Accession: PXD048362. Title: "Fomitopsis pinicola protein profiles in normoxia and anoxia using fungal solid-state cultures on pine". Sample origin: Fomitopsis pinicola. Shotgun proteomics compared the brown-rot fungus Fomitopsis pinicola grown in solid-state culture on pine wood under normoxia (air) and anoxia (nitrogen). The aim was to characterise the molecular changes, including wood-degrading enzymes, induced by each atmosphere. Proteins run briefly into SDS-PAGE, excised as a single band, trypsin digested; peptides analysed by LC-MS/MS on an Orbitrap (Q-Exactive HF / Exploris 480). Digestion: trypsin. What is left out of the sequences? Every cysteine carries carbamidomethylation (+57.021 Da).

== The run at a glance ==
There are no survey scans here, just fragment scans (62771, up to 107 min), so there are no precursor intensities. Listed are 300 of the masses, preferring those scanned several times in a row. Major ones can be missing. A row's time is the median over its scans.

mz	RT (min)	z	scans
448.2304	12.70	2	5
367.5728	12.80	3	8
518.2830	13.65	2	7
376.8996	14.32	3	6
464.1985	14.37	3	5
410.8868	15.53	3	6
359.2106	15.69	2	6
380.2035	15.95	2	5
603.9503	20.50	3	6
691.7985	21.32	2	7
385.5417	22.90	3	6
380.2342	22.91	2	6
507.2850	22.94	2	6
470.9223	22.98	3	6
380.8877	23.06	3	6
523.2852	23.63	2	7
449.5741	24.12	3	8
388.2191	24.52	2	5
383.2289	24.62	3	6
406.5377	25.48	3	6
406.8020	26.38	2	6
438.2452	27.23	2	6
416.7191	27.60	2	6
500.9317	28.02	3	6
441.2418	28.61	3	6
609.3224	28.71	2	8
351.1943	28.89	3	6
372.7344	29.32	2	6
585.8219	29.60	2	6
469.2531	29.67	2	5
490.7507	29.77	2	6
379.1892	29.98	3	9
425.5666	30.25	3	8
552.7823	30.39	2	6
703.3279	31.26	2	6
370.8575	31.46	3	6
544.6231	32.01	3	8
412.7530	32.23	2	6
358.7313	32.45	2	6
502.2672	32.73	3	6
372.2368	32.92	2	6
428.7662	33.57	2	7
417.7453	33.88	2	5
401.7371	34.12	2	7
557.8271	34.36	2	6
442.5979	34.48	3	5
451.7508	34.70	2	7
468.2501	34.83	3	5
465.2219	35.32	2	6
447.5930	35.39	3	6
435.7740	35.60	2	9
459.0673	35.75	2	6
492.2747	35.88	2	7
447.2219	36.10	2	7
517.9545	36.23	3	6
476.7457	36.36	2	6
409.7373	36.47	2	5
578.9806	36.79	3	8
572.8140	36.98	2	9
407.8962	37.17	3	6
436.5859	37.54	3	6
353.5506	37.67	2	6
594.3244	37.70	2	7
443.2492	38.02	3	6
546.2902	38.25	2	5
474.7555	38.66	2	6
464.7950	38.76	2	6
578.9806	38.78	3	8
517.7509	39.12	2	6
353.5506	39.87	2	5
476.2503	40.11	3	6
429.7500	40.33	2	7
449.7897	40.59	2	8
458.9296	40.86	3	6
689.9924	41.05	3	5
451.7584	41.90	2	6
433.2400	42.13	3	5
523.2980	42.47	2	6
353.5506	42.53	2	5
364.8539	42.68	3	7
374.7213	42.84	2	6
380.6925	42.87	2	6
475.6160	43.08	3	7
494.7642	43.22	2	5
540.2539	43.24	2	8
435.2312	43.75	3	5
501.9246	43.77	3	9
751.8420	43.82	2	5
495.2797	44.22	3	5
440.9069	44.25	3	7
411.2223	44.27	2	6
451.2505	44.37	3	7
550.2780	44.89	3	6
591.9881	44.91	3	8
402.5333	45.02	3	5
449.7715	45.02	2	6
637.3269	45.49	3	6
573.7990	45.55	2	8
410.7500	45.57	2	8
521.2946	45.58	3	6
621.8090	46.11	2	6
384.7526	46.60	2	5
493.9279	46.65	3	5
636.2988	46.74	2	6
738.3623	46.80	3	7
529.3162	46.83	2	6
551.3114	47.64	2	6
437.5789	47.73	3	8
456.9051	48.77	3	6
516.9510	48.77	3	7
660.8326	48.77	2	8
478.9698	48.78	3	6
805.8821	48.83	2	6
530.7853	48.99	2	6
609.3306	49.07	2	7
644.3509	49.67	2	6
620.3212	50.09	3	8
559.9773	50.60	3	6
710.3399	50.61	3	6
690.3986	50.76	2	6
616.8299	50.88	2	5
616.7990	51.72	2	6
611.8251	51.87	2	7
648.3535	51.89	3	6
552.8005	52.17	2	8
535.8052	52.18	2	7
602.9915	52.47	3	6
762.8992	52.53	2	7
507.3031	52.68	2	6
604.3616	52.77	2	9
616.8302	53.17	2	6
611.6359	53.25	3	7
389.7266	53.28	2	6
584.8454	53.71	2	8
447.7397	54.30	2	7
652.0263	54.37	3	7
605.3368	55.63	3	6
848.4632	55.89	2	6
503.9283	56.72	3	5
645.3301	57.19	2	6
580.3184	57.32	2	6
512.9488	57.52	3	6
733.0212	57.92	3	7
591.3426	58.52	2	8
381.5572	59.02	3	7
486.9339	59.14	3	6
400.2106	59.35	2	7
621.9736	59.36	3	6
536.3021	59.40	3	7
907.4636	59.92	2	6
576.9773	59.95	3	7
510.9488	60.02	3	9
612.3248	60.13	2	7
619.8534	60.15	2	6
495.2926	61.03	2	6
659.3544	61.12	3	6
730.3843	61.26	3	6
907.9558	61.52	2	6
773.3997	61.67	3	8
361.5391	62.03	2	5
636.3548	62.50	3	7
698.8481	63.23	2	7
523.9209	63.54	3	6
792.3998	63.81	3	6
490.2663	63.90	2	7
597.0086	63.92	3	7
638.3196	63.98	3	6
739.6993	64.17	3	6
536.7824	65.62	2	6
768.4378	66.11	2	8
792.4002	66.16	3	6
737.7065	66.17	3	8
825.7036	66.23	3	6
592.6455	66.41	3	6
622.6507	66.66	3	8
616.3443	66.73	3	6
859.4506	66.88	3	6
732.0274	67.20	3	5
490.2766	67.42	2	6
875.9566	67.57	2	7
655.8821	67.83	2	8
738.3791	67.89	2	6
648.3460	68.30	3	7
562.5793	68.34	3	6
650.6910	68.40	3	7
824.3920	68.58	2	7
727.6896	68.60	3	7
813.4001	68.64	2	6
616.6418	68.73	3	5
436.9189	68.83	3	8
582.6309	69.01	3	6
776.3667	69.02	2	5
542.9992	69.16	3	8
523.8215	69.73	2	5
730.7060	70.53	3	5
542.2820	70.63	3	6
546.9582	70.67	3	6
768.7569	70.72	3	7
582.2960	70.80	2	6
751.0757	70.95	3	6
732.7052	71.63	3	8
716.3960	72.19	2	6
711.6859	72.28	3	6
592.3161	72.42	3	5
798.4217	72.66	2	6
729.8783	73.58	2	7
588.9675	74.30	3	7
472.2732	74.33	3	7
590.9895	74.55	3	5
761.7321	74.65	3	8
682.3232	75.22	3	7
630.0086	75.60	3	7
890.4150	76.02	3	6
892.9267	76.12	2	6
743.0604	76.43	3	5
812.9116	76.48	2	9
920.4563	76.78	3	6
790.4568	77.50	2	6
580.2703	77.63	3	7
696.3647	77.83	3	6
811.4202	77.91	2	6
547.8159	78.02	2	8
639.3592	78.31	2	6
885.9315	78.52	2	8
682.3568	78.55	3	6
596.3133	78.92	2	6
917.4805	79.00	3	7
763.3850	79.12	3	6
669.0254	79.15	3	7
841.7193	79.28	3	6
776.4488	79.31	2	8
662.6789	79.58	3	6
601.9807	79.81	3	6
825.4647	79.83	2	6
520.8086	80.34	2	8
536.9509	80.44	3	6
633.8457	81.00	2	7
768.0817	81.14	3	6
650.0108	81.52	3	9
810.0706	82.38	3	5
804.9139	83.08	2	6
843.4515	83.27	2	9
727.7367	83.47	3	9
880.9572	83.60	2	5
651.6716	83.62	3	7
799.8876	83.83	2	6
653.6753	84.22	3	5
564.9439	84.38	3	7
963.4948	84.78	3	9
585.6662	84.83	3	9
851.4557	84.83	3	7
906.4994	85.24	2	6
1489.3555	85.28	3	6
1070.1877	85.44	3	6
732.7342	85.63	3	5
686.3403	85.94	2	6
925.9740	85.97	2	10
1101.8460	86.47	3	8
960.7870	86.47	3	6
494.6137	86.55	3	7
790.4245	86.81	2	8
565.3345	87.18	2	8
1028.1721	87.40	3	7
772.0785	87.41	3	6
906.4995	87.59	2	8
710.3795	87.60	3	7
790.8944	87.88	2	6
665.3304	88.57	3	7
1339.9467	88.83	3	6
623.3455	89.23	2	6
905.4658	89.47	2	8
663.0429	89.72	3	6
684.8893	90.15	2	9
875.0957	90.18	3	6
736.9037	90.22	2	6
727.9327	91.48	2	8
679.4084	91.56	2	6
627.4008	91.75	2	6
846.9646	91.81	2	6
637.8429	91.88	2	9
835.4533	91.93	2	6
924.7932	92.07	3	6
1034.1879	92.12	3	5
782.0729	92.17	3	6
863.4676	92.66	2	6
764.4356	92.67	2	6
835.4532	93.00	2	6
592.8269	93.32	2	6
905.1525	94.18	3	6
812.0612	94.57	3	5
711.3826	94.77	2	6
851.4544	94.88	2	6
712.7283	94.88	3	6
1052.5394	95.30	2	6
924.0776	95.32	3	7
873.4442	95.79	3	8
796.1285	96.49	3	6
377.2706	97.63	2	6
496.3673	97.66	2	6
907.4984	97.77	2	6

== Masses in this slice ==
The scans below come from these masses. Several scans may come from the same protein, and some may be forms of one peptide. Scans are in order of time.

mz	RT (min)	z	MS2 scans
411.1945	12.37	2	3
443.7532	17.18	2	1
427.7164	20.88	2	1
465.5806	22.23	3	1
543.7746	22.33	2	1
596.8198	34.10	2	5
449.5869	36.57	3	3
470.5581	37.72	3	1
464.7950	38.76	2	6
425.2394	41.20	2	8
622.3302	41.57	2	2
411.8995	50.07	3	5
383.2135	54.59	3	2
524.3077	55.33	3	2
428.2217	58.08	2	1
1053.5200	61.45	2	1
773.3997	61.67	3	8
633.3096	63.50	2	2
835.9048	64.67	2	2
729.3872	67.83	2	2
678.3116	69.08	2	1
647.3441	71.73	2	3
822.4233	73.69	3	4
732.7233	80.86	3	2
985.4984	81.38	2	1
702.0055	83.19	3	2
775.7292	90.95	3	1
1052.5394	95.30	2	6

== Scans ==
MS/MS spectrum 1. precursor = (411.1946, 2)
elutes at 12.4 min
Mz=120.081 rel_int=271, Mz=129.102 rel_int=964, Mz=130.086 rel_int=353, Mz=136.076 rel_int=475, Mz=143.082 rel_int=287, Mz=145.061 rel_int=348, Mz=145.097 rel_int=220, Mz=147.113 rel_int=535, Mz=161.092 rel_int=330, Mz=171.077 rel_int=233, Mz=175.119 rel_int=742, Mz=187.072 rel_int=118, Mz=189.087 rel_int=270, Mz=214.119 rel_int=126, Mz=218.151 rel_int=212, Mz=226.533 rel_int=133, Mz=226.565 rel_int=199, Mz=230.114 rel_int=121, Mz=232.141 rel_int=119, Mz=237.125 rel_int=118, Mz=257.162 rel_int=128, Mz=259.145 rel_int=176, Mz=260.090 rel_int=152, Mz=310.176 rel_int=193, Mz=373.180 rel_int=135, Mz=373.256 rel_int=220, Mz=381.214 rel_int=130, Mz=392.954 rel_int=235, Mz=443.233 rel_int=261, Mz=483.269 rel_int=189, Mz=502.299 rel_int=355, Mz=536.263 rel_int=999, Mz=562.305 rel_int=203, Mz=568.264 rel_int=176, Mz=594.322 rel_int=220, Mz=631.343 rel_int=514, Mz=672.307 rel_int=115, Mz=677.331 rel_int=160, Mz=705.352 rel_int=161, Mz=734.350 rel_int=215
Sequence: SGDACIAK 99%
Protein: Elongation factor 1-alpha (FOMPIDRAFT_1021956, S8EGQ5, Fomitopsis schrenkii)
Matched peaks:
129.102,y1-H2O
147.113,y1
130.086,y1-NH3
145.061,b2
734.350,y7
218.151,y2
562.305,y5
677.331,y6
260.090,b3

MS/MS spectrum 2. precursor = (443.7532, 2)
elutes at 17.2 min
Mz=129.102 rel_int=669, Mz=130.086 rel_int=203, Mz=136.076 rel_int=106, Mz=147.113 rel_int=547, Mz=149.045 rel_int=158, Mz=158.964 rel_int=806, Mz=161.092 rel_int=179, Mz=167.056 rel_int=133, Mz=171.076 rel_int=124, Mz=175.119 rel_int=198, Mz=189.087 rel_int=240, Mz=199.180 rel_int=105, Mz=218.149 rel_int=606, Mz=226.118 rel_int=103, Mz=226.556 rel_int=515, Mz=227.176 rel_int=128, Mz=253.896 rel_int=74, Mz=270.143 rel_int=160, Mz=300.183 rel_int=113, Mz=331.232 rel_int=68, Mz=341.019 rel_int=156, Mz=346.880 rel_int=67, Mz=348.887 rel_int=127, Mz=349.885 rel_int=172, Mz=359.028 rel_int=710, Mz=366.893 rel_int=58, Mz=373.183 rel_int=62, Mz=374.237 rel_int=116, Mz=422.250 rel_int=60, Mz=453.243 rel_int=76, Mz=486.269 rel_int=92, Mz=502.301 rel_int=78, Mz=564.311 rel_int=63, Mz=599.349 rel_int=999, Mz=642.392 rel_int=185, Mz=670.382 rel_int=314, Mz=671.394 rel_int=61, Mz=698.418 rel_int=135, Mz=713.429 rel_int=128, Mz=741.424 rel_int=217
Sequence: TSVPQGGIK 99%
Protein: 26S proteasome regulatory subunit 8 homolog (FOMPIDRAFT_160050, S8FEP9, Fomitopsis schrenkii)
Matched peaks:
599.349,y6
129.102,y1-H2O
147.113,y1
189.087,b2
130.086,y1-NH3
161.092,a2
270.143,b3-H2O
698.418,y7
171.076,b2-H2O
374.237,y4
300.183,y6(2+)
502.301,y5
453.243,internal-PQGGI

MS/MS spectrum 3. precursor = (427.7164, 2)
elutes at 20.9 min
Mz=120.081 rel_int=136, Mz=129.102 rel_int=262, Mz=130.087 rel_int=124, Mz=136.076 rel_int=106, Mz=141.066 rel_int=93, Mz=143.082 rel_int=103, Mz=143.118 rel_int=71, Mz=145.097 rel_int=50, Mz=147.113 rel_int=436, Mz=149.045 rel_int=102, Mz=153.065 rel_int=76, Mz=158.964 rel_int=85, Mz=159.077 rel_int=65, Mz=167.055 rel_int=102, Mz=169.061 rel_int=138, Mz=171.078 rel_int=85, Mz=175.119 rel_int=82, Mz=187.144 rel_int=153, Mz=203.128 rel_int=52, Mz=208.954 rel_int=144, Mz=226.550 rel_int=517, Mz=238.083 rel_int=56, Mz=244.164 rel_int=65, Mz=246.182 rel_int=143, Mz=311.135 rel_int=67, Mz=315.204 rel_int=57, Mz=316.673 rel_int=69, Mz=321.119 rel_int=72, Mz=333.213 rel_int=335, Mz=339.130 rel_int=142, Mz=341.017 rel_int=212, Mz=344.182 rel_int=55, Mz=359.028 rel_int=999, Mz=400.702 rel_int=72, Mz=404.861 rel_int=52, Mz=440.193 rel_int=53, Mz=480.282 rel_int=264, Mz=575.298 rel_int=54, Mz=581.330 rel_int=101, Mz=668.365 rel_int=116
Sequence: EGSTFSVK 99%
Protein: Methyltransferase (FOMPIDRAFT_152766, S8DIJ4, Fomitopsis schrenkii)
Matched peaks:
147.113,y1
333.213,y3
480.282,y4
129.102,y1-H2O
246.182,y2
169.061,b2-H2O
120.081,immonium F
130.087,y1-NH3
668.365,y6
581.330,y5
159.077,a2
315.204,y3-H2O

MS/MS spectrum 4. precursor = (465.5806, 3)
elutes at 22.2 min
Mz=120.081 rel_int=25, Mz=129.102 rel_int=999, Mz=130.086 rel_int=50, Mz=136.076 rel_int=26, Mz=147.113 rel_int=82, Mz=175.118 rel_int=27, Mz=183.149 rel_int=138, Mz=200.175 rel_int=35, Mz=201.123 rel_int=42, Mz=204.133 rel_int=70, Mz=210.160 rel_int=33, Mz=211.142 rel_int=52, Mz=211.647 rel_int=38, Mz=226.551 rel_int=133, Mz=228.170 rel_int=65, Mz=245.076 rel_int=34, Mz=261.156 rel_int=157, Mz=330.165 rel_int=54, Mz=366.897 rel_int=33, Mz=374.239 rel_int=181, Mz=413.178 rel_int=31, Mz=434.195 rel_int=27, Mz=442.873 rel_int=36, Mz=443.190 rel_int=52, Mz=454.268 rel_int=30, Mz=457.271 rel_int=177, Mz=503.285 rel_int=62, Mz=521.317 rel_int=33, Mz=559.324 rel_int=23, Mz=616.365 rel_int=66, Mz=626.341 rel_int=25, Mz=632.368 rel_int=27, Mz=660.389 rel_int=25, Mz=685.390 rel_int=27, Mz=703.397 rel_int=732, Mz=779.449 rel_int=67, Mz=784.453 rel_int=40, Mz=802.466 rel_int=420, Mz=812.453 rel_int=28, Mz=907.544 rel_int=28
Sequence: GSDEVKFDTLRK 90%
Protein: Coatomer subunit beta (DAEQUDRAFT_722544, A0A165T4B7, Daedalea quercina)
Matched peaks:
129.102,y1-H2O
147.113,y1
779.449,y6
130.086,y1-NH3
454.268,y7(2+)
907.544,y7
632.368,y5
120.081,immonium F
559.324,y9-H2O(2+)
Probable second peptide in the scan: KVSLELGGK (2+), giving y2 204.133, b2 228.170, y3 261.156, y4 374.239, y5 503.285, y6 616.365, y7 703.397, b8 784.453, y8 802.466

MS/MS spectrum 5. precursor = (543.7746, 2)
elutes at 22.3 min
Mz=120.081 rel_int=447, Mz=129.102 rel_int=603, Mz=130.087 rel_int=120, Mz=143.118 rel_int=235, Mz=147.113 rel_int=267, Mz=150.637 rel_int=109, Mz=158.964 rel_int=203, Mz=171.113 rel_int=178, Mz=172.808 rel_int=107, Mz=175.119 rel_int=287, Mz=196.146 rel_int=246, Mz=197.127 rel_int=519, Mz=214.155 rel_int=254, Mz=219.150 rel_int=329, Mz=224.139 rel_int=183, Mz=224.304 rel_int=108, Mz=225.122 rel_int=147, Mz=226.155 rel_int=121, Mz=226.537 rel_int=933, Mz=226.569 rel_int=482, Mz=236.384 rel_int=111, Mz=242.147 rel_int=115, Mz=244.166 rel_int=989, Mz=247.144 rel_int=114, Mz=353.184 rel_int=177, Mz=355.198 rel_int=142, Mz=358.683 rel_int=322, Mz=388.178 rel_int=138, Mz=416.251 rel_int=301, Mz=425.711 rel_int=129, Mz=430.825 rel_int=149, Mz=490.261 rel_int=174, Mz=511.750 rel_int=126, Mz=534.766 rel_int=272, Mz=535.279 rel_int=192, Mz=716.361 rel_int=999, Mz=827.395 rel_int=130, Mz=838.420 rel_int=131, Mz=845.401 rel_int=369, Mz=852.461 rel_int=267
Sequence: QLEPEESVR 95%
Protein: NAD-binding protein (FOMPIDRAFT_161484, S8EE36, Fomitopsis schrenkii)
Matched peaks:
716.361,y6
845.401,y7
358.683,y6(2+)
175.119,y1
534.766,p-H2O(2+)
214.155,a2
224.139,b2-H2O
353.184,b3-H2O
490.261,y4
225.122,b2-NH3
827.395,y7-H2O
242.147,b2

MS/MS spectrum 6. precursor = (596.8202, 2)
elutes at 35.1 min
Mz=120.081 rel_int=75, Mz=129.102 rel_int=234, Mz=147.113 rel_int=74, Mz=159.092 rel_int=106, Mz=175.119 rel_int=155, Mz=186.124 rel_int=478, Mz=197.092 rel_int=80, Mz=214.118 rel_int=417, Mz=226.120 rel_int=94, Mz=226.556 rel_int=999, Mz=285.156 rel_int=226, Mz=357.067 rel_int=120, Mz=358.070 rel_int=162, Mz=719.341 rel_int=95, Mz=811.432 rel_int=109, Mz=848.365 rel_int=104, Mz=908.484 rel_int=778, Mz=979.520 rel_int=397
Sequence: NVAPSATYTLR 90%
Protein: MHD domain-containing protein (FOMPIDRAFT_1047112, S8EDP1, Fomitopsis schrenkii)
Matched peaks:
908.484,y8
186.124,a2
214.118,b2
979.520,y9
285.156,b3
175.119,y1
811.432,y7
197.092,b2-NH3

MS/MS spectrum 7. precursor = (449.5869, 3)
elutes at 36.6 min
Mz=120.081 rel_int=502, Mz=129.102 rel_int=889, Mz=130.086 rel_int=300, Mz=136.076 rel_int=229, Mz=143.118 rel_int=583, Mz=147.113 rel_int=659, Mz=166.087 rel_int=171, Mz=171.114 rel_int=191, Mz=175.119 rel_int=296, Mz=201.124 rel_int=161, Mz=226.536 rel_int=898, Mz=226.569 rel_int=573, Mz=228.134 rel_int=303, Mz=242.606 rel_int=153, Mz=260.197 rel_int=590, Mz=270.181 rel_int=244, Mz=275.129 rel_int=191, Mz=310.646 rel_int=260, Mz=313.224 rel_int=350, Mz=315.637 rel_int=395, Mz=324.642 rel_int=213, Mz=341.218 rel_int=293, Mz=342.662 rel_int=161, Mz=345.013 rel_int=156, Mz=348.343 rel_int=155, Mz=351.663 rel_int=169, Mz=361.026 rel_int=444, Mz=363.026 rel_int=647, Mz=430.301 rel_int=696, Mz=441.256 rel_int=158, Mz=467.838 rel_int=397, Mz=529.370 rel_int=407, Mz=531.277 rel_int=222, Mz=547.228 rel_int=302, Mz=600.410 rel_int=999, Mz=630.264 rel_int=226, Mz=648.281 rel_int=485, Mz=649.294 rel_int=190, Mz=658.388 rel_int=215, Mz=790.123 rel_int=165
Sequence: DM[Oxidation]RQTVAVGIIK 99%
Protein: Elongation factor 1-alpha (FOMPIDRAFT_1021956, S8EGQ5, Fomitopsis schrenkii)
Matched peaks:
600.410,y6
129.102,y1-H2O
430.301,y4
147.113,y1
260.197,y2
648.281,b5
529.370,y5
315.637,b5-H2O(2+)
228.134,internal-AVG
547.228,b4
130.086,y1-NH3
341.218,internal-AVGI
270.181,internal-VAV
630.264,b5-H2O
324.642,b5(2+)

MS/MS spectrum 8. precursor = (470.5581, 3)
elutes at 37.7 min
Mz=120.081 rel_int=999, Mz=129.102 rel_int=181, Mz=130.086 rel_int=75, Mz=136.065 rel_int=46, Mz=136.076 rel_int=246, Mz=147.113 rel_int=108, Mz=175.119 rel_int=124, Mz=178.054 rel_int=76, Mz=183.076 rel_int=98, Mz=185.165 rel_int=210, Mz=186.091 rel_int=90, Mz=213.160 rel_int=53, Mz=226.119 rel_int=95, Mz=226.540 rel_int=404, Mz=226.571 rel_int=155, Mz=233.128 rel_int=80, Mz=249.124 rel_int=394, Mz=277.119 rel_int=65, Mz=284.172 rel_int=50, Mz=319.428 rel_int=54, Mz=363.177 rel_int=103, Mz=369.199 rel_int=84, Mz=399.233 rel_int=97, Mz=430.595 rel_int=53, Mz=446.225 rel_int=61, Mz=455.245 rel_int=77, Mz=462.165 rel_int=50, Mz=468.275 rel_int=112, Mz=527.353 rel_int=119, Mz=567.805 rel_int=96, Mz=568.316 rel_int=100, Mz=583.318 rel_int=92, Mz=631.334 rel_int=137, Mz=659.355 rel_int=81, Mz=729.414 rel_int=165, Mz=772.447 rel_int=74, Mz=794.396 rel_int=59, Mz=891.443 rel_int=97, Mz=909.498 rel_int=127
Sequence: AQGFDPYYVGHR 99%
Protein: FAD/NAD-binding domain-containing protein (FOMPIDRAFT_142480, S8FFS6, Fomitopsis schrenkii)
Matched peaks:
120.081,immonium F
136.076,immonium Y
631.334,y5
175.119,y1
468.275,y4
183.076,b2-NH3
891.443,y7
369.199,y3
446.225,y7(2+)
794.396,y6

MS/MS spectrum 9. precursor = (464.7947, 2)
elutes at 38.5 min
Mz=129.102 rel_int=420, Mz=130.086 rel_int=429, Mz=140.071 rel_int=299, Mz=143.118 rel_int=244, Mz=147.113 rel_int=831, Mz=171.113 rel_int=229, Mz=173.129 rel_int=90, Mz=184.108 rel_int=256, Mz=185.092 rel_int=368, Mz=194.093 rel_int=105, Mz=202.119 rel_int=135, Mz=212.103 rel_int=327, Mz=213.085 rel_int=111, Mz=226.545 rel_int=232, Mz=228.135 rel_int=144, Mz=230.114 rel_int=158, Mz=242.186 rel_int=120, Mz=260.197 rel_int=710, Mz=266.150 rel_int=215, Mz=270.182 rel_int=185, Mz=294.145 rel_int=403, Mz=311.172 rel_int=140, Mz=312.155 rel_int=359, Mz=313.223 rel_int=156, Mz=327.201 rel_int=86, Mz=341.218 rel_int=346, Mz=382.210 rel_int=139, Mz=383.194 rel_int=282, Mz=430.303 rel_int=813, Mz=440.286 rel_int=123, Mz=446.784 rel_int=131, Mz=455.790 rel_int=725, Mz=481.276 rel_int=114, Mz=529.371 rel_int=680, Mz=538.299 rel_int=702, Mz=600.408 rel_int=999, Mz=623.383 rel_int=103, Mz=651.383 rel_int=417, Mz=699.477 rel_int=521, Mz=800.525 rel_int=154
Against scan 7, the neutral mass is about 418.16 Da lighter. Recurring here: that scan's y1, y2, y4, y5 and y6. Moved by the same mass: that scan's b5 to 230.114 (b2 here).
Sequence: QTVAVGIIK 99%
Protein: Elongation factor 1-alpha (FOMPIDRAFT_1021956, S8EGQ5, Fomitopsis schrenkii)
Matched peaks:
600.408,y6
147.113,y1
430.303,y4
455.790,p-H2O(2+)
260.197,y2
538.299,b6-H2O
529.371,y5
699.477,y7
130.086,y1-NH3
129.102,y1-H2O
651.383,b7-H2O
312.155,b3-NH3
341.218,internal-AVGI
212.103,b2-H2O
383.194,b4-NH3
143.118,internal-VA-CO
171.113,internal-VA
270.182,internal-VAV
230.114,b2
800.525,y8
228.135,internal-AVG
311.172,b3-H2O
382.210,b4-H2O
202.119,a2
242.186,y2-H2O
481.276,b5-H2O
213.085,b2-NH3
327.201,internal-VAVG

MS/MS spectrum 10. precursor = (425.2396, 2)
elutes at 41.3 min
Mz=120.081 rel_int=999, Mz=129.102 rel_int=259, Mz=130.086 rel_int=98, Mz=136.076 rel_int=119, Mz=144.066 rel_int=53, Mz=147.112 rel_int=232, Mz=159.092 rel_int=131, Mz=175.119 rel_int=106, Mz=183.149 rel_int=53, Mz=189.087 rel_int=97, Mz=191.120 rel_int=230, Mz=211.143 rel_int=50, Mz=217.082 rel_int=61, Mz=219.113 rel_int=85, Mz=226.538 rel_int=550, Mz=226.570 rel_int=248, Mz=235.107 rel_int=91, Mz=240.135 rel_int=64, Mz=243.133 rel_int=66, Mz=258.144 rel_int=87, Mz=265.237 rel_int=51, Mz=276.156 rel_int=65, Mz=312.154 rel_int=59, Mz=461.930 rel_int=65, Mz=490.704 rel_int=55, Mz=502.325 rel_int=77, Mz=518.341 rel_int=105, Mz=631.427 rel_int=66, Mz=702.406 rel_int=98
Sequence: FAELIEK 85%
Protein: Elongation factor 1-alpha (FOMPIDRAFT_1021956, S8EGQ5, Fomitopsis schrenkii)
Matched peaks:
120.081,immonium F
129.102,y1-H2O
147.112,y1
191.120,a2
130.086,y1-NH3
702.406,y6
258.144,y2-H2O
219.113,b2
502.325,y4
243.133,internal-EL
276.156,y2

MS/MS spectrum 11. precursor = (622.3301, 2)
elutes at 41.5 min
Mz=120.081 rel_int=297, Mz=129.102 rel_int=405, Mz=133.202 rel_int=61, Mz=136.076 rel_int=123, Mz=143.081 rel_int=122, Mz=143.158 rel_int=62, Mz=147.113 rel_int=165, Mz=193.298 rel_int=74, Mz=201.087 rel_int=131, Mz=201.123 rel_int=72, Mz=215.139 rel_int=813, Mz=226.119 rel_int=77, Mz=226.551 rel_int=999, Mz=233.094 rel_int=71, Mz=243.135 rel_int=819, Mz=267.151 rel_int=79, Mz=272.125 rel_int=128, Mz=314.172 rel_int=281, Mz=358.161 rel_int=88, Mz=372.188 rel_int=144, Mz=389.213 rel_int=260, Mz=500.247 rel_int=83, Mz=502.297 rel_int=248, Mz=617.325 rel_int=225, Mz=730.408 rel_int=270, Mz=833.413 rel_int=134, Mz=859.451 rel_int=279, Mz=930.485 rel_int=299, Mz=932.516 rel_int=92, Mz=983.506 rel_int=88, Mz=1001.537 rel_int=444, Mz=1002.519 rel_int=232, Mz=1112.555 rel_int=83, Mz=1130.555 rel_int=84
Sequence: IEAAELDINQK 99%
Protein: 26S proteasome regulatory subunit 8 homolog (FOMPIDRAFT_160050, S8FEP9, Fomitopsis schrenkii)
Matched peaks:
243.135,b2
215.139,a2
1001.537,y9
129.102,y1-H2O
930.485,y8
314.172,b3
859.451,y7
730.408,y6
389.213,y3
502.297,y4
617.325,y5
147.113,y1
372.188,y3-NH3
201.087,internal-EA
272.125,internal-EAA
143.081,internal-AA
358.161,internal-ELD
983.506,y9-H2O
1130.555,y10
1112.555,y10-H2O

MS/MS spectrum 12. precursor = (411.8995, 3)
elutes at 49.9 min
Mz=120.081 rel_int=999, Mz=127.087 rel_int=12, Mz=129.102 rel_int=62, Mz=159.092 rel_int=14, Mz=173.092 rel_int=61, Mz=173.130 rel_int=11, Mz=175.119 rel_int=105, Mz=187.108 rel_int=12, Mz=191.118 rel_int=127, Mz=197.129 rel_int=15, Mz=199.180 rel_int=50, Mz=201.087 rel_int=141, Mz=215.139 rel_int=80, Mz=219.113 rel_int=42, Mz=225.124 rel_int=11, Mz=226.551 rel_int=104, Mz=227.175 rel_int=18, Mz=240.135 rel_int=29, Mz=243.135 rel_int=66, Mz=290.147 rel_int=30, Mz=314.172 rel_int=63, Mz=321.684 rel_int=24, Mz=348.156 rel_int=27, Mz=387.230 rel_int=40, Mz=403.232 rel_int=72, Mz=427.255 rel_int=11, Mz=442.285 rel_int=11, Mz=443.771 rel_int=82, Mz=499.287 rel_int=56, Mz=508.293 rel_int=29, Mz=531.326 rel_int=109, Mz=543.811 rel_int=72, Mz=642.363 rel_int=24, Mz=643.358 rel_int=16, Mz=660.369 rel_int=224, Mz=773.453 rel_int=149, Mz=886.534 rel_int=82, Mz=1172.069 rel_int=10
Against scan 10, the neutral mass is about 384.21 Da heavier. Recurring here: scan 10's b2. Moved by the same mass: that scan's y1 to 531.326 (y4 here), y2 to 660.369 (y5 here), y4 to 886.534 (y7 here).
Sequence: FAELIEKIDR 99%
Protein: Elongation factor 1-alpha (FOMPIDRAFT_1021956, S8EGQ5, Fomitopsis schrenkii)
Matched peaks:
120.081,immonium F
660.369,y5
773.453,y6
201.087,internal-AE
191.118,a2
531.326,y4
175.119,y1
886.534,y7
443.771,y7(2+)
215.139,internal-EL-CO
543.811,y9(2+)
403.232,y3
243.135,internal-EL
314.172,internal-AEL
173.092,internal-AE-CO
499.287,y8-H2O(2+)
199.180,internal-LI-CO
219.113,b2
387.230,y6(2+)
290.147,y2
508.293,y8(2+)
348.156,b3
321.684,y5-H2O(2+)
642.363,y5-H2O
227.175,internal-LI
225.124,internal-EL-H2O
427.255,internal-AELI

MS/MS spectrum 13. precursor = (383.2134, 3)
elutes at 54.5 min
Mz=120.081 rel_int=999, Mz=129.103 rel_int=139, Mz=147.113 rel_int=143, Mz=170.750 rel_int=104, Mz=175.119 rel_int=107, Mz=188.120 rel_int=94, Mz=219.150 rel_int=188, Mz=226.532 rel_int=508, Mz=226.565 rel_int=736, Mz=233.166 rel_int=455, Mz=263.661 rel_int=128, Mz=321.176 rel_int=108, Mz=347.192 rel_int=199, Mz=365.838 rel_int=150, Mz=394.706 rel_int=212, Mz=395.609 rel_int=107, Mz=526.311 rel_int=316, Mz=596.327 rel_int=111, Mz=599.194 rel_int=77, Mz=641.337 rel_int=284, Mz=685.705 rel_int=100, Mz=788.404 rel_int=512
Sequence: VFIFDHTIR 99%
Protein: Methyltransferase (FOMPIDRAFT_152766, S8DIJ4, Fomitopsis schrenkii)
Matched peaks:
120.081,immonium F
788.404,y6
526.311,y4
641.337,y5
394.706,y6(2+)
219.150,a2
263.661,y4(2+)
321.176,y5(2+)
175.119,y1

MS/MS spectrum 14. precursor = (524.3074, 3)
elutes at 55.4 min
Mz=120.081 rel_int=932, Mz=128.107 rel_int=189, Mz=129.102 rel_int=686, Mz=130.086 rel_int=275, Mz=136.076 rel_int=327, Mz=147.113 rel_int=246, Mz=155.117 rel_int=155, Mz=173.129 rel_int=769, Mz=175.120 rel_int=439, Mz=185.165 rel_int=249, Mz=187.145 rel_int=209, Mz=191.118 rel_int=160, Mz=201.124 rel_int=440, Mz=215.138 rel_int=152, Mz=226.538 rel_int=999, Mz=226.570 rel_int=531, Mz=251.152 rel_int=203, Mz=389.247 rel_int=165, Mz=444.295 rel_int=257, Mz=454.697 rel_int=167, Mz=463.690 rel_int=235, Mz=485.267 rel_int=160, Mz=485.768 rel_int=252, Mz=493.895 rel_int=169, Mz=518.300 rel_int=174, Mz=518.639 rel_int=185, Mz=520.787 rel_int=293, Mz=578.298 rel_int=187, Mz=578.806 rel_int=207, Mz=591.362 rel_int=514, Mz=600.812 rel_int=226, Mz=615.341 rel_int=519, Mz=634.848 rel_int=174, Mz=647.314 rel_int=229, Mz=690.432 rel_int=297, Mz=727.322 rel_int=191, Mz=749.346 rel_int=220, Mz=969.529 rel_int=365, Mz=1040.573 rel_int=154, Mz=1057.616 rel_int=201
Sequence: QLGSKPGNVVFGLVR 90%
Protein: NAD-binding protein (FOMPIDRAFT_161484, S8EE36, Fomitopsis schrenkii)
Matched peaks:
120.081,immonium F
591.362,y5
175.120,y1
690.432,y6
444.295,y4
1057.616,y10
518.639,p-NH3(3+)
518.300,p-H2O(3+)

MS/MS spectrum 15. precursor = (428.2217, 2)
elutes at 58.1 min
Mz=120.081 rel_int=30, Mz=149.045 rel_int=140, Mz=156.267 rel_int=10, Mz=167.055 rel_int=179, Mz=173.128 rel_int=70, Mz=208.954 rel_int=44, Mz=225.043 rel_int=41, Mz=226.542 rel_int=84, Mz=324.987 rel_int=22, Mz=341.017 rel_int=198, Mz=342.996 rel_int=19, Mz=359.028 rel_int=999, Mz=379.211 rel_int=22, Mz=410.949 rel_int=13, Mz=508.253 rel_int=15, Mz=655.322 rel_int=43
Sequence: SLFEGFR 90%
Protein: Aminoglycoside phosphotransferase domain-containing protein (FOMPIDRAFT_1029701, S8FJX8, Fomitopsis schrenkii)
Matched peaks:
173.128,a2
655.322,y5
120.081,immonium F
379.211,y3
508.253,y4

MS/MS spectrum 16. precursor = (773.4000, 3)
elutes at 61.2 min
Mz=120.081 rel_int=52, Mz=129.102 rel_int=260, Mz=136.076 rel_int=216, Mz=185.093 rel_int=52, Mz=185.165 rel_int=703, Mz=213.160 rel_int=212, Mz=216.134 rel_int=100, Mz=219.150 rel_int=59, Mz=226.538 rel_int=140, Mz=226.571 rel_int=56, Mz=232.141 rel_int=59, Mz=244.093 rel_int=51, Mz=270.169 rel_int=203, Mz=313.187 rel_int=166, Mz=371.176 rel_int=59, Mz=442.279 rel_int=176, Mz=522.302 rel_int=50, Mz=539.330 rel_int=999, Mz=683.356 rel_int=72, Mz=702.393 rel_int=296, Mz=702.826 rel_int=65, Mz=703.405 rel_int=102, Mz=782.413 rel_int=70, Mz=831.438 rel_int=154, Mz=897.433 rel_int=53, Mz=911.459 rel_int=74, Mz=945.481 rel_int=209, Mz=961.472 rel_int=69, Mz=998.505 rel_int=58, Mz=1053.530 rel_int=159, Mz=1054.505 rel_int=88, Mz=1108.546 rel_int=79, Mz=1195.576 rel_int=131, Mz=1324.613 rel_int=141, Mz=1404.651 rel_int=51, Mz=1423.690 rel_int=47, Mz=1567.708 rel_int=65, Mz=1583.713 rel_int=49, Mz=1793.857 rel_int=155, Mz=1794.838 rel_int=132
Sequence: LVPSKPLCVESYNEYPPLGR 99%
Protein: Elongation factor 1-alpha (FOMPIDRAFT_1021956, S8EGQ5, Fomitopsis schrenkii)
Matched peaks:
539.330,y5
185.165,a2
702.393,y6
136.076,immonium Y
213.160,b2
945.481,y8
270.169,y5(2+)
442.279,y4
313.187,internal-PSK
1053.530,y18(2+)
1793.857,y15
831.438,y7
1324.613,y11
1195.576,y10
216.134,internal-SK
1108.546,y9
683.356,internal-PSKPLC
961.472,y16(2+)
232.141,y2
371.176,internal-PLC
897.433,y15(2+)
185.093,internal-PS
244.093,internal-NE
522.302,y5-NH3
1583.713,y13
1423.690,y12

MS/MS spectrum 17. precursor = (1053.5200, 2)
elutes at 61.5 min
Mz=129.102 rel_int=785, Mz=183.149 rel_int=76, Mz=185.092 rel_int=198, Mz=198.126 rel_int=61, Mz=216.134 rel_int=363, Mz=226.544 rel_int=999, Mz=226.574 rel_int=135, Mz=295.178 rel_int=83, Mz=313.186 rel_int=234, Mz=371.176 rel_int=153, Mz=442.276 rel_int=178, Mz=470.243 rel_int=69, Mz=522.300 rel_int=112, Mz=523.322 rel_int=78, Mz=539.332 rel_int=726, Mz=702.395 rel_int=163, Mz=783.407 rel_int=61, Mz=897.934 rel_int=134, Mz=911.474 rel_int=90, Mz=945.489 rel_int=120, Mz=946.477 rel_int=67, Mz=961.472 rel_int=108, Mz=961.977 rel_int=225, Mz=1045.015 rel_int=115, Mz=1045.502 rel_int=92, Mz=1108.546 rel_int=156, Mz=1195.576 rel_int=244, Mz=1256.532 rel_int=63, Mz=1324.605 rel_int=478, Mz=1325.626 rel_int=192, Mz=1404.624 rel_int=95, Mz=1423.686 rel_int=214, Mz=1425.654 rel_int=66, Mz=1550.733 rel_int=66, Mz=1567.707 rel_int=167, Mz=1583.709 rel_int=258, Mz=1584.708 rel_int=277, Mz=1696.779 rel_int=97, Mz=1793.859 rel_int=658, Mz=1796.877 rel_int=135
Against scan 16, the neutral mass is about 212.15 Da lighter. Recurring here: scan 16's y8, y9, y10, y11, y12, y13, y15 and y16(2+).
Sequence: PSKPLCVESYNEYPPLGR 99%
Protein: Elongation factor 1-alpha (FOMPIDRAFT_1021956, S8EGQ5, Fomitopsis schrenkii)
Matched peaks:
539.332,y5
1793.859,y15
1324.605,y11
216.134,internal-SK
1584.708,y13 isotope
1583.709,y13
1195.576,y10
313.186,b3
961.977,y16(2+) isotope
1423.686,y12
185.092,b2
442.276,y4
1567.707,b13
702.395,y6
1108.546,y9
371.176,internal-PLC
945.489,y8
1045.015,p-NH3(2+)
522.300,y5-NH3
961.472,y16(2+)
1696.779,y14
1404.624,b12
911.474,b8
295.178,b3-H2O
523.322,b5
470.243,internal-PLCV

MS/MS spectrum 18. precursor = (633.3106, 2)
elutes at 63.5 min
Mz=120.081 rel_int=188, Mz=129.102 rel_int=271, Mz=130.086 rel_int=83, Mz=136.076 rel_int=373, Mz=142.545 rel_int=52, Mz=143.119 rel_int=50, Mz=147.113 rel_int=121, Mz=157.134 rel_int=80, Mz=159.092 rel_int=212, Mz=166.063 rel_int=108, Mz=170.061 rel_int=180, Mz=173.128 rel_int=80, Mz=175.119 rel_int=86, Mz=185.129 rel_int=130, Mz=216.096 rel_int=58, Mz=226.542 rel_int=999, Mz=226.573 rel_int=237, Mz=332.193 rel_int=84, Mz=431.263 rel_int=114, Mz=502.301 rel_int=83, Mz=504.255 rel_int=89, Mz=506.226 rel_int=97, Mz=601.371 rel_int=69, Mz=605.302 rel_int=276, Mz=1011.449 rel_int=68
Sequence: no reliable match

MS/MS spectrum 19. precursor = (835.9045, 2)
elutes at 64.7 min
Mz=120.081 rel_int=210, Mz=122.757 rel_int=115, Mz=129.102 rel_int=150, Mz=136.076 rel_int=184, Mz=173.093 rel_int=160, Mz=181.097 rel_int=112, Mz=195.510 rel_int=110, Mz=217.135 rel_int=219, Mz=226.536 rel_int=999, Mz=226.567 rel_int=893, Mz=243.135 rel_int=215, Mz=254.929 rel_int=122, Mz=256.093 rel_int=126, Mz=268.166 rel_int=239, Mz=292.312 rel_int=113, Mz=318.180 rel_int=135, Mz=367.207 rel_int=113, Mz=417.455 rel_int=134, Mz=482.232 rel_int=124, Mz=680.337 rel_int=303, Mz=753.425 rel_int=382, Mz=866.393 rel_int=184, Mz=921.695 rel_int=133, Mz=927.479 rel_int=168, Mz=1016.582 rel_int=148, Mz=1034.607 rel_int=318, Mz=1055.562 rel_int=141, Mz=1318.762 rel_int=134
Sequence: ATLEDSGAFVSQFGNK 60%
Protein: NAD-binding protein (FOMPIDRAFT_161484, S8EE36, Fomitopsis schrenkii), if the peptide is right
Matched peaks:
680.337,y6
268.166,b3-H2O
120.081,immonium F
173.093,b2
129.102,y1-H2O
318.180,y3

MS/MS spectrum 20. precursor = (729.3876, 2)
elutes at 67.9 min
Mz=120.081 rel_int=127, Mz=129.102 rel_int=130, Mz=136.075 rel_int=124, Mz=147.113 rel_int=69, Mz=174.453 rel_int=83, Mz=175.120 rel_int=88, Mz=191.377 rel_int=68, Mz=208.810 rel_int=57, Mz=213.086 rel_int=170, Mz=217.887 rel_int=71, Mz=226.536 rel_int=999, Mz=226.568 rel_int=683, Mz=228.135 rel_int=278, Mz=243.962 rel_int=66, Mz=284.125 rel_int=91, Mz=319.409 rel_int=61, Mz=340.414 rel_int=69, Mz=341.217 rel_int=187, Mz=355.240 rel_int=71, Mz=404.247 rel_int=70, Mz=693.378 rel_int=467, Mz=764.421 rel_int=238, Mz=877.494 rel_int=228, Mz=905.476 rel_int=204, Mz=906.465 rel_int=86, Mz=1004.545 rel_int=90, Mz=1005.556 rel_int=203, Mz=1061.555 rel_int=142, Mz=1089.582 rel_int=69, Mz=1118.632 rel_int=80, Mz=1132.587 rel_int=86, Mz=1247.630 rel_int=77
Sequence: LPDAGVGDMVVASVK 90%
Protein: 60S ribosomal protein L17/L23 (DAEQUDRAFT_814399, A0A165M4W4, Daedalea quercina)
Matched peaks:
905.476,y9
129.102,y1-H2O
1004.545,y10
1247.630,y13
404.247,y4
147.113,y1

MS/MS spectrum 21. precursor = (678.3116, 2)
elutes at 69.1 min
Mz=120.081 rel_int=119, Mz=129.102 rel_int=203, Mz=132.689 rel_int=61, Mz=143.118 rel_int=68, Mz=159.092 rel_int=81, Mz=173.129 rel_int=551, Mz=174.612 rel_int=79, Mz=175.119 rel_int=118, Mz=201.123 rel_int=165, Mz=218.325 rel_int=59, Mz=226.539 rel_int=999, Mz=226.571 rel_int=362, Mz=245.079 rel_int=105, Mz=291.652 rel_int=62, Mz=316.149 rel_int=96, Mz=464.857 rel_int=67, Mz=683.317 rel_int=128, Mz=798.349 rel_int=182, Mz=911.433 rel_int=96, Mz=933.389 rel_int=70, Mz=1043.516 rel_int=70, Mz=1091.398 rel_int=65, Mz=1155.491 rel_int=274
Sequence: TVDELDTMFER 99%
Protein: General substrate transporter (DAEQUDRAFT_735380, A0A165TMI3, Daedalea quercina)
Matched peaks:
173.129,a2
1155.491,y9
798.349,y6
201.123,b2
683.317,y5
120.081,immonium F
175.119,y1
911.433,y7
316.149,b3

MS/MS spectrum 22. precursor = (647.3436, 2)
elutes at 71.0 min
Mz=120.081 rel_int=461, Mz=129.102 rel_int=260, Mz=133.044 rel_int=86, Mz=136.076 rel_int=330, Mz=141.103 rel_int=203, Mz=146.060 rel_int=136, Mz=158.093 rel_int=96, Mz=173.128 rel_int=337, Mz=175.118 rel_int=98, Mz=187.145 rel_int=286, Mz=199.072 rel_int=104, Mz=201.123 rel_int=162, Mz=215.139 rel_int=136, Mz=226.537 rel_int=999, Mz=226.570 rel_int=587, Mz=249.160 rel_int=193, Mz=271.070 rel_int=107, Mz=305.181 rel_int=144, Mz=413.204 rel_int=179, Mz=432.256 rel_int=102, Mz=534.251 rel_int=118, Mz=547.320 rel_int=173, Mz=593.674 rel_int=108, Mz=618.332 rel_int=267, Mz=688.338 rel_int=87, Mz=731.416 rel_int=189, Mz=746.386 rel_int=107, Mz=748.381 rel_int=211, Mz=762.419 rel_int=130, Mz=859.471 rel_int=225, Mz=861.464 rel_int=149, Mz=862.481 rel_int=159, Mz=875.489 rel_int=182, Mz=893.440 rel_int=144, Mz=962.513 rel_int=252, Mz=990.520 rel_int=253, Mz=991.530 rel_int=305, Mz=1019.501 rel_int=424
Sequence: YGLTVDVGGKER 55% / KAAETFLTQER 10%
More than one peptide fits the precursor and some of the fragments.
Protein: SH3 domain-containing protein (DAEQUDRAFT_729658, A0A165NJV6, Daedalea quercina), if the peptide is right
Matched peaks, assuming the first:
136.076,immonium Y
991.530,b10 isotope
990.520,b10
859.471,y8
748.381,b7
432.256,y3
175.118,y1
158.093,y1-NH3

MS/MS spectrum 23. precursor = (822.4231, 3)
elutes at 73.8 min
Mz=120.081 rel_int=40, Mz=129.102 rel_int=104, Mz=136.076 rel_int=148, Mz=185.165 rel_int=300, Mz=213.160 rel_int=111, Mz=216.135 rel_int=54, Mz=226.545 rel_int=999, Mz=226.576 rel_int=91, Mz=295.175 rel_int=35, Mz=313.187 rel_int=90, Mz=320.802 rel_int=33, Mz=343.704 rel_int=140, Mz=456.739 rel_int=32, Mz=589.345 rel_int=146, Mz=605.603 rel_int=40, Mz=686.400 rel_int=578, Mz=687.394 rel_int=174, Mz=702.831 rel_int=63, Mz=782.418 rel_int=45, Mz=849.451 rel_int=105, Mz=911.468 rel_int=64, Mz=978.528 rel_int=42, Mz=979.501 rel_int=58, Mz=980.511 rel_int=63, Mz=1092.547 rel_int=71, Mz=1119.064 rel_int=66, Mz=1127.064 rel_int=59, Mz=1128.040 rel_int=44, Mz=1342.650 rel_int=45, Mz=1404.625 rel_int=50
Relative to scan 16, the neutral mass is about 147.07 Da heavier. Recurring here: that scan's b2. Moved by the same mass, divided by the ion's charge: that scan's y4 to 589.345 (y5 here), y5 to 686.400 (y6 here), y5(2+) to 343.704 (y6(2+) here), y6 to 849.451 (y7 here), y8 to 1092.547 (y9 here).
Sequence: LVPSKPLCVESYNEYPPLGRF 90%
Protein: Elongation factor 1-alpha (FOMPIDRAFT_1021956, S8EGQ5, Fomitopsis schrenkii)
Matched peaks:
686.400,y6
185.165,a2
136.076,immonium Y
589.345,y5
343.704,y6(2+)
213.160,b2
849.451,y7
313.187,internal-PSK
1092.547,y9
1127.064,y19(2+)
216.135,internal-SK
1342.650,y11
120.081,immonium F
295.175,y5(2+)

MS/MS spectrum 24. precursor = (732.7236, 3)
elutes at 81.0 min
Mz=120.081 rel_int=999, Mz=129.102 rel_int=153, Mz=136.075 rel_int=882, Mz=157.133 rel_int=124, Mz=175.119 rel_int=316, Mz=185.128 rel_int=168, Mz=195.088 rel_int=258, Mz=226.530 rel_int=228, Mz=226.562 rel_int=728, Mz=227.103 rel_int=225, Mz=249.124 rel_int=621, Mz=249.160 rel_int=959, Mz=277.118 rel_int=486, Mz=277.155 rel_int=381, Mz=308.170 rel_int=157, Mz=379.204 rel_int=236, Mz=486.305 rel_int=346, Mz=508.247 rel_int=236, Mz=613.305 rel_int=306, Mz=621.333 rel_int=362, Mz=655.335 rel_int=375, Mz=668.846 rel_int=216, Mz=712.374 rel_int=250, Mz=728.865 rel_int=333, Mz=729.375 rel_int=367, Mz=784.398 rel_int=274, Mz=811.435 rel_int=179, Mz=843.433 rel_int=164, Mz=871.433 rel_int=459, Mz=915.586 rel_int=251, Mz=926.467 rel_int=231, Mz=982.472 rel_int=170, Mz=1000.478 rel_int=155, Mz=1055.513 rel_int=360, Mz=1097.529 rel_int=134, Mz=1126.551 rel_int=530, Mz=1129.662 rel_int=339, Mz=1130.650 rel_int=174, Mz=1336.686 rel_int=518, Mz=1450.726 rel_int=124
Sequence: YIVDFDSNIDVTSLKPTLR 60%
Protein: 26S proteasome regulatory subunit 8 homolog (FOMPIDRAFT_160050, S8FEP9, Fomitopsis schrenkii), if the peptide is right
Matched peaks:
120.081,immonium F
249.160,a2
136.075,immonium Y
277.155,b2
486.305,y4
1129.662,y10
175.119,y1

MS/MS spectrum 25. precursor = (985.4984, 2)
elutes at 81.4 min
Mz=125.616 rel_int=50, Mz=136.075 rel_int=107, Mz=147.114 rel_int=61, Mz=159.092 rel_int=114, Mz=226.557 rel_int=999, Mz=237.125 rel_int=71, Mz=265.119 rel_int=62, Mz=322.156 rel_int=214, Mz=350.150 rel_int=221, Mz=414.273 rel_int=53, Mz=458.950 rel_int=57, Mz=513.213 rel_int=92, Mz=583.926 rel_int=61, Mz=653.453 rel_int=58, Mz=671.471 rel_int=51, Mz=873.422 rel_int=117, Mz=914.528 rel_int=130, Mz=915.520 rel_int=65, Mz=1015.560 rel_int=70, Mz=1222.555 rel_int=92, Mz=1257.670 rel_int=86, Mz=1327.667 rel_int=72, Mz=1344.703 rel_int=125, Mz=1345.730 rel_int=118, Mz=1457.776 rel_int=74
Sequence: WYYLSNQTPDEVTLIK 90%
Protein: Methyltransferase (FOMPIDRAFT_152766, S8DIJ4, Fomitopsis schrenkii)
Matched peaks:
350.150,b2
322.156,a2
914.528,y8
1344.703,y12
159.092,immonium W
136.075,immonium Y
513.213,b3
1257.670,y11
1457.776,y13
1327.667,y12-NH3
1015.560,y9
147.114,y1

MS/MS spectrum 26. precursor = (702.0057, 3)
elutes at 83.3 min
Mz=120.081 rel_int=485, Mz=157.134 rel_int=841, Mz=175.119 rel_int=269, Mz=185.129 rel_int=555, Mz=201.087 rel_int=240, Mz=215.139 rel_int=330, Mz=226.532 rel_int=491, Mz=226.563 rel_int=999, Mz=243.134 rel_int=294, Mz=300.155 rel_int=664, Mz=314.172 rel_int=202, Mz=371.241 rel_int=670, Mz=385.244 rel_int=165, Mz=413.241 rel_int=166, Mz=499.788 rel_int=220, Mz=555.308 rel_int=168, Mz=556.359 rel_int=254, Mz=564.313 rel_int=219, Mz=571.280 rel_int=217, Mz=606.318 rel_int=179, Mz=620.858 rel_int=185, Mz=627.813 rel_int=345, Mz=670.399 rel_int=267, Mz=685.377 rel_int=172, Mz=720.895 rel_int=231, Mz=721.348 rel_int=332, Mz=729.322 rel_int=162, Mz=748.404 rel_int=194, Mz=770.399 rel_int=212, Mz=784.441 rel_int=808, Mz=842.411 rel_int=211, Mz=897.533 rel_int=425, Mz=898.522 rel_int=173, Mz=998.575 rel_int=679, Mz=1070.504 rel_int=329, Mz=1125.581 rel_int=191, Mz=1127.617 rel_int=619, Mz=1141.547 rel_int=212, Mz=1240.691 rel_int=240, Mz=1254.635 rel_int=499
Sequence: EHAPSIIFMDEIDSIGSSR 90%
Protein: 26S proteasome regulatory subunit 8 homolog (FOMPIDRAFT_160050, S8FEP9, Fomitopsis schrenkii)
Matched peaks:
120.081,immonium F
721.348,y7
175.119,y1
571.280,b10(2+)
1141.547,b10
748.404,b7
606.318,y6

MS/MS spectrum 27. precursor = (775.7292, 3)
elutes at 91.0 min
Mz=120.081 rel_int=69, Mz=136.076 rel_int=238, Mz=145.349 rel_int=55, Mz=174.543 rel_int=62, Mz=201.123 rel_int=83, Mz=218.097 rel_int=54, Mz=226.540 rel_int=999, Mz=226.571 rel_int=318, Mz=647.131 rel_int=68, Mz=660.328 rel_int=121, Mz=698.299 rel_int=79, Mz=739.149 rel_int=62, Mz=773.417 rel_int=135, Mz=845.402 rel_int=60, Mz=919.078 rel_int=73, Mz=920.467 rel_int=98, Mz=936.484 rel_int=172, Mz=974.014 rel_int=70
Sequence: VTGGTLDYLINNGAYIELENR 90%
Protein: NAD-binding protein (FOMPIDRAFT_161484, S8EE36, Fomitopsis schrenkii)
Matched peaks:
136.076,immonium Y
936.484,y7
773.417,y6
660.328,y5
920.467,b9
201.123,b2

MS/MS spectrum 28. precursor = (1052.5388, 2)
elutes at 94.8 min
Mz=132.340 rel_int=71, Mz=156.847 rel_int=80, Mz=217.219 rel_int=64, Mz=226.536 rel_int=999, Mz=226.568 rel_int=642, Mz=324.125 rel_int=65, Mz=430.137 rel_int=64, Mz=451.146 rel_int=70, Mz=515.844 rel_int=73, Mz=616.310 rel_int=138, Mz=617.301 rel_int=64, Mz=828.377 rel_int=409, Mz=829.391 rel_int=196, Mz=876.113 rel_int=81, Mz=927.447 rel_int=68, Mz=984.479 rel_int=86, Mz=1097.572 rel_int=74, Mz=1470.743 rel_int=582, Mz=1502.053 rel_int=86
Sequence: unassigned

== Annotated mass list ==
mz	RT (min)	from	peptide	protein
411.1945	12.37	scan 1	SGDACIAK	Elongation factor 1-alpha (S8EGQ5)
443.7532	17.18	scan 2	TSVPQGGIK	26S proteasome regulatory subunit 8 homolog (S8FEP9)
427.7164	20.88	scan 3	EGSTFSVK	Methyltransferase (S8DIJ4)
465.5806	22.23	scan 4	GSDEVKFDTLRK	Coatomer subunit beta (A0A165T4B7)
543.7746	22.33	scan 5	QLEPEESVR	NAD-binding protein (S8EE36)
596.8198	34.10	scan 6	NVAPSATYTLR	MHD domain-containing protein (S8EDP1)
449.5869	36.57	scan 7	DM[Oxidation]RQTVAVGIIK	Elongation factor 1-alpha (S8EGQ5)
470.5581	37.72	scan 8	AQGFDPYYVGHR	FAD/NAD-binding domain-containing protein (S8FFS6)
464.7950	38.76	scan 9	QTVAVGIIK	Elongation factor 1-alpha (S8EGQ5)
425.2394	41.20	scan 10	FAELIEK	Elongation factor 1-alpha (S8EGQ5)
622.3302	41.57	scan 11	IEAAELDINQK	26S proteasome regulatory subunit 8 homolog (S8FEP9)
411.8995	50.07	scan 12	FAELIEKIDR	Elongation factor 1-alpha (S8EGQ5)
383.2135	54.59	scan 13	VFIFDHTIR	Methyltransferase (S8DIJ4)
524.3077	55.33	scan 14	QLGSKPGNVVFGLVR	NAD-binding protein (S8EE36)
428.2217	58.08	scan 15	SLFEGFR	Aminoglycoside phosphotransferase domain-containing protein (S8FJX8)
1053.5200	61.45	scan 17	PSKPLCVESYNEYPPLGR	Elongation factor 1-alpha (S8EGQ5)
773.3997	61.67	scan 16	LVPSKPLCVESYNEYPPLGR	Elongation factor 1-alpha (S8EGQ5)
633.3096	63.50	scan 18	not assigned	-
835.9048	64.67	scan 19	ATLEDSGAFVSQFGNK (uncertain)	NAD-binding protein (S8EE36), if the peptide is right
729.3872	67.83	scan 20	LPDAGVGDMVVASVK	60S ribosomal protein L17/L23 (A0A165M4W4)
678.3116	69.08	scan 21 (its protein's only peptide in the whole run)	TVDELDTMFER	General substrate transporter (A0A165TMI3) (rests on one peptide)
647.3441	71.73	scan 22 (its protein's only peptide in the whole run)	YGLTVDVGGKER (uncertain)	SH3 domain-containing protein (A0A165NJV6), if the peptide is right (rests on one peptide)
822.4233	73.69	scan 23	LVPSKPLCVESYNEYPPLGRF	Elongation factor 1-alpha (S8EGQ5)
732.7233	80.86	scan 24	YIVDFDSNIDVTSLKPTLR (uncertain)	26S proteasome regulatory subunit 8 homolog (S8FEP9), if the peptide is right
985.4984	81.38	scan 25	WYYLSNQTPDEVTLIK	Methyltransferase (S8DIJ4)
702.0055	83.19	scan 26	EHAPSIIFMDEIDSIGSSR	26S proteasome regulatory subunit 8 homolog (S8FEP9)
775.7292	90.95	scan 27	VTGGTLDYLINNGAYIELENR	NAD-binding protein (S8EE36)
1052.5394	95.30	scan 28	not assigned	-

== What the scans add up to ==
- Scans 1, 7, 9, 10, 12, 16, 17 and 23: 8 peptides of Elongation factor 1-alpha (FOMPIDRAFT_1021956, S8EGQ5, Fomitopsis schrenkii). These scans cover residues 370-379, 394-422 and 426-437 of its 460 residues.
- Scans 2, 11 and 26: 3 peptides of 26S proteasome regulatory subunit 8 homolog (FOMPIDRAFT_160050, S8FEP9, Fomitopsis schrenkii). These scans cover residues 7-15, 22-32 and 234-252 of its 401 residues. Scan 24 may belong here too.
- Scans 3, 13 and 25: 3 peptides of Methyltransferase (FOMPIDRAFT_152766, S8DIJ4, Fomitopsis schrenkii). These scans cover residues 110-118, 210-217 and 224-239 of its 281 residues.
- Scans 5, 14 and 27: 3 peptides of NAD-binding protein (FOMPIDRAFT_161484, S8EE36, Fomitopsis schrenkii). These scans cover residues 20-34, 75-95 and 231-239 of its 266 residues. Scan 19 may belong here too.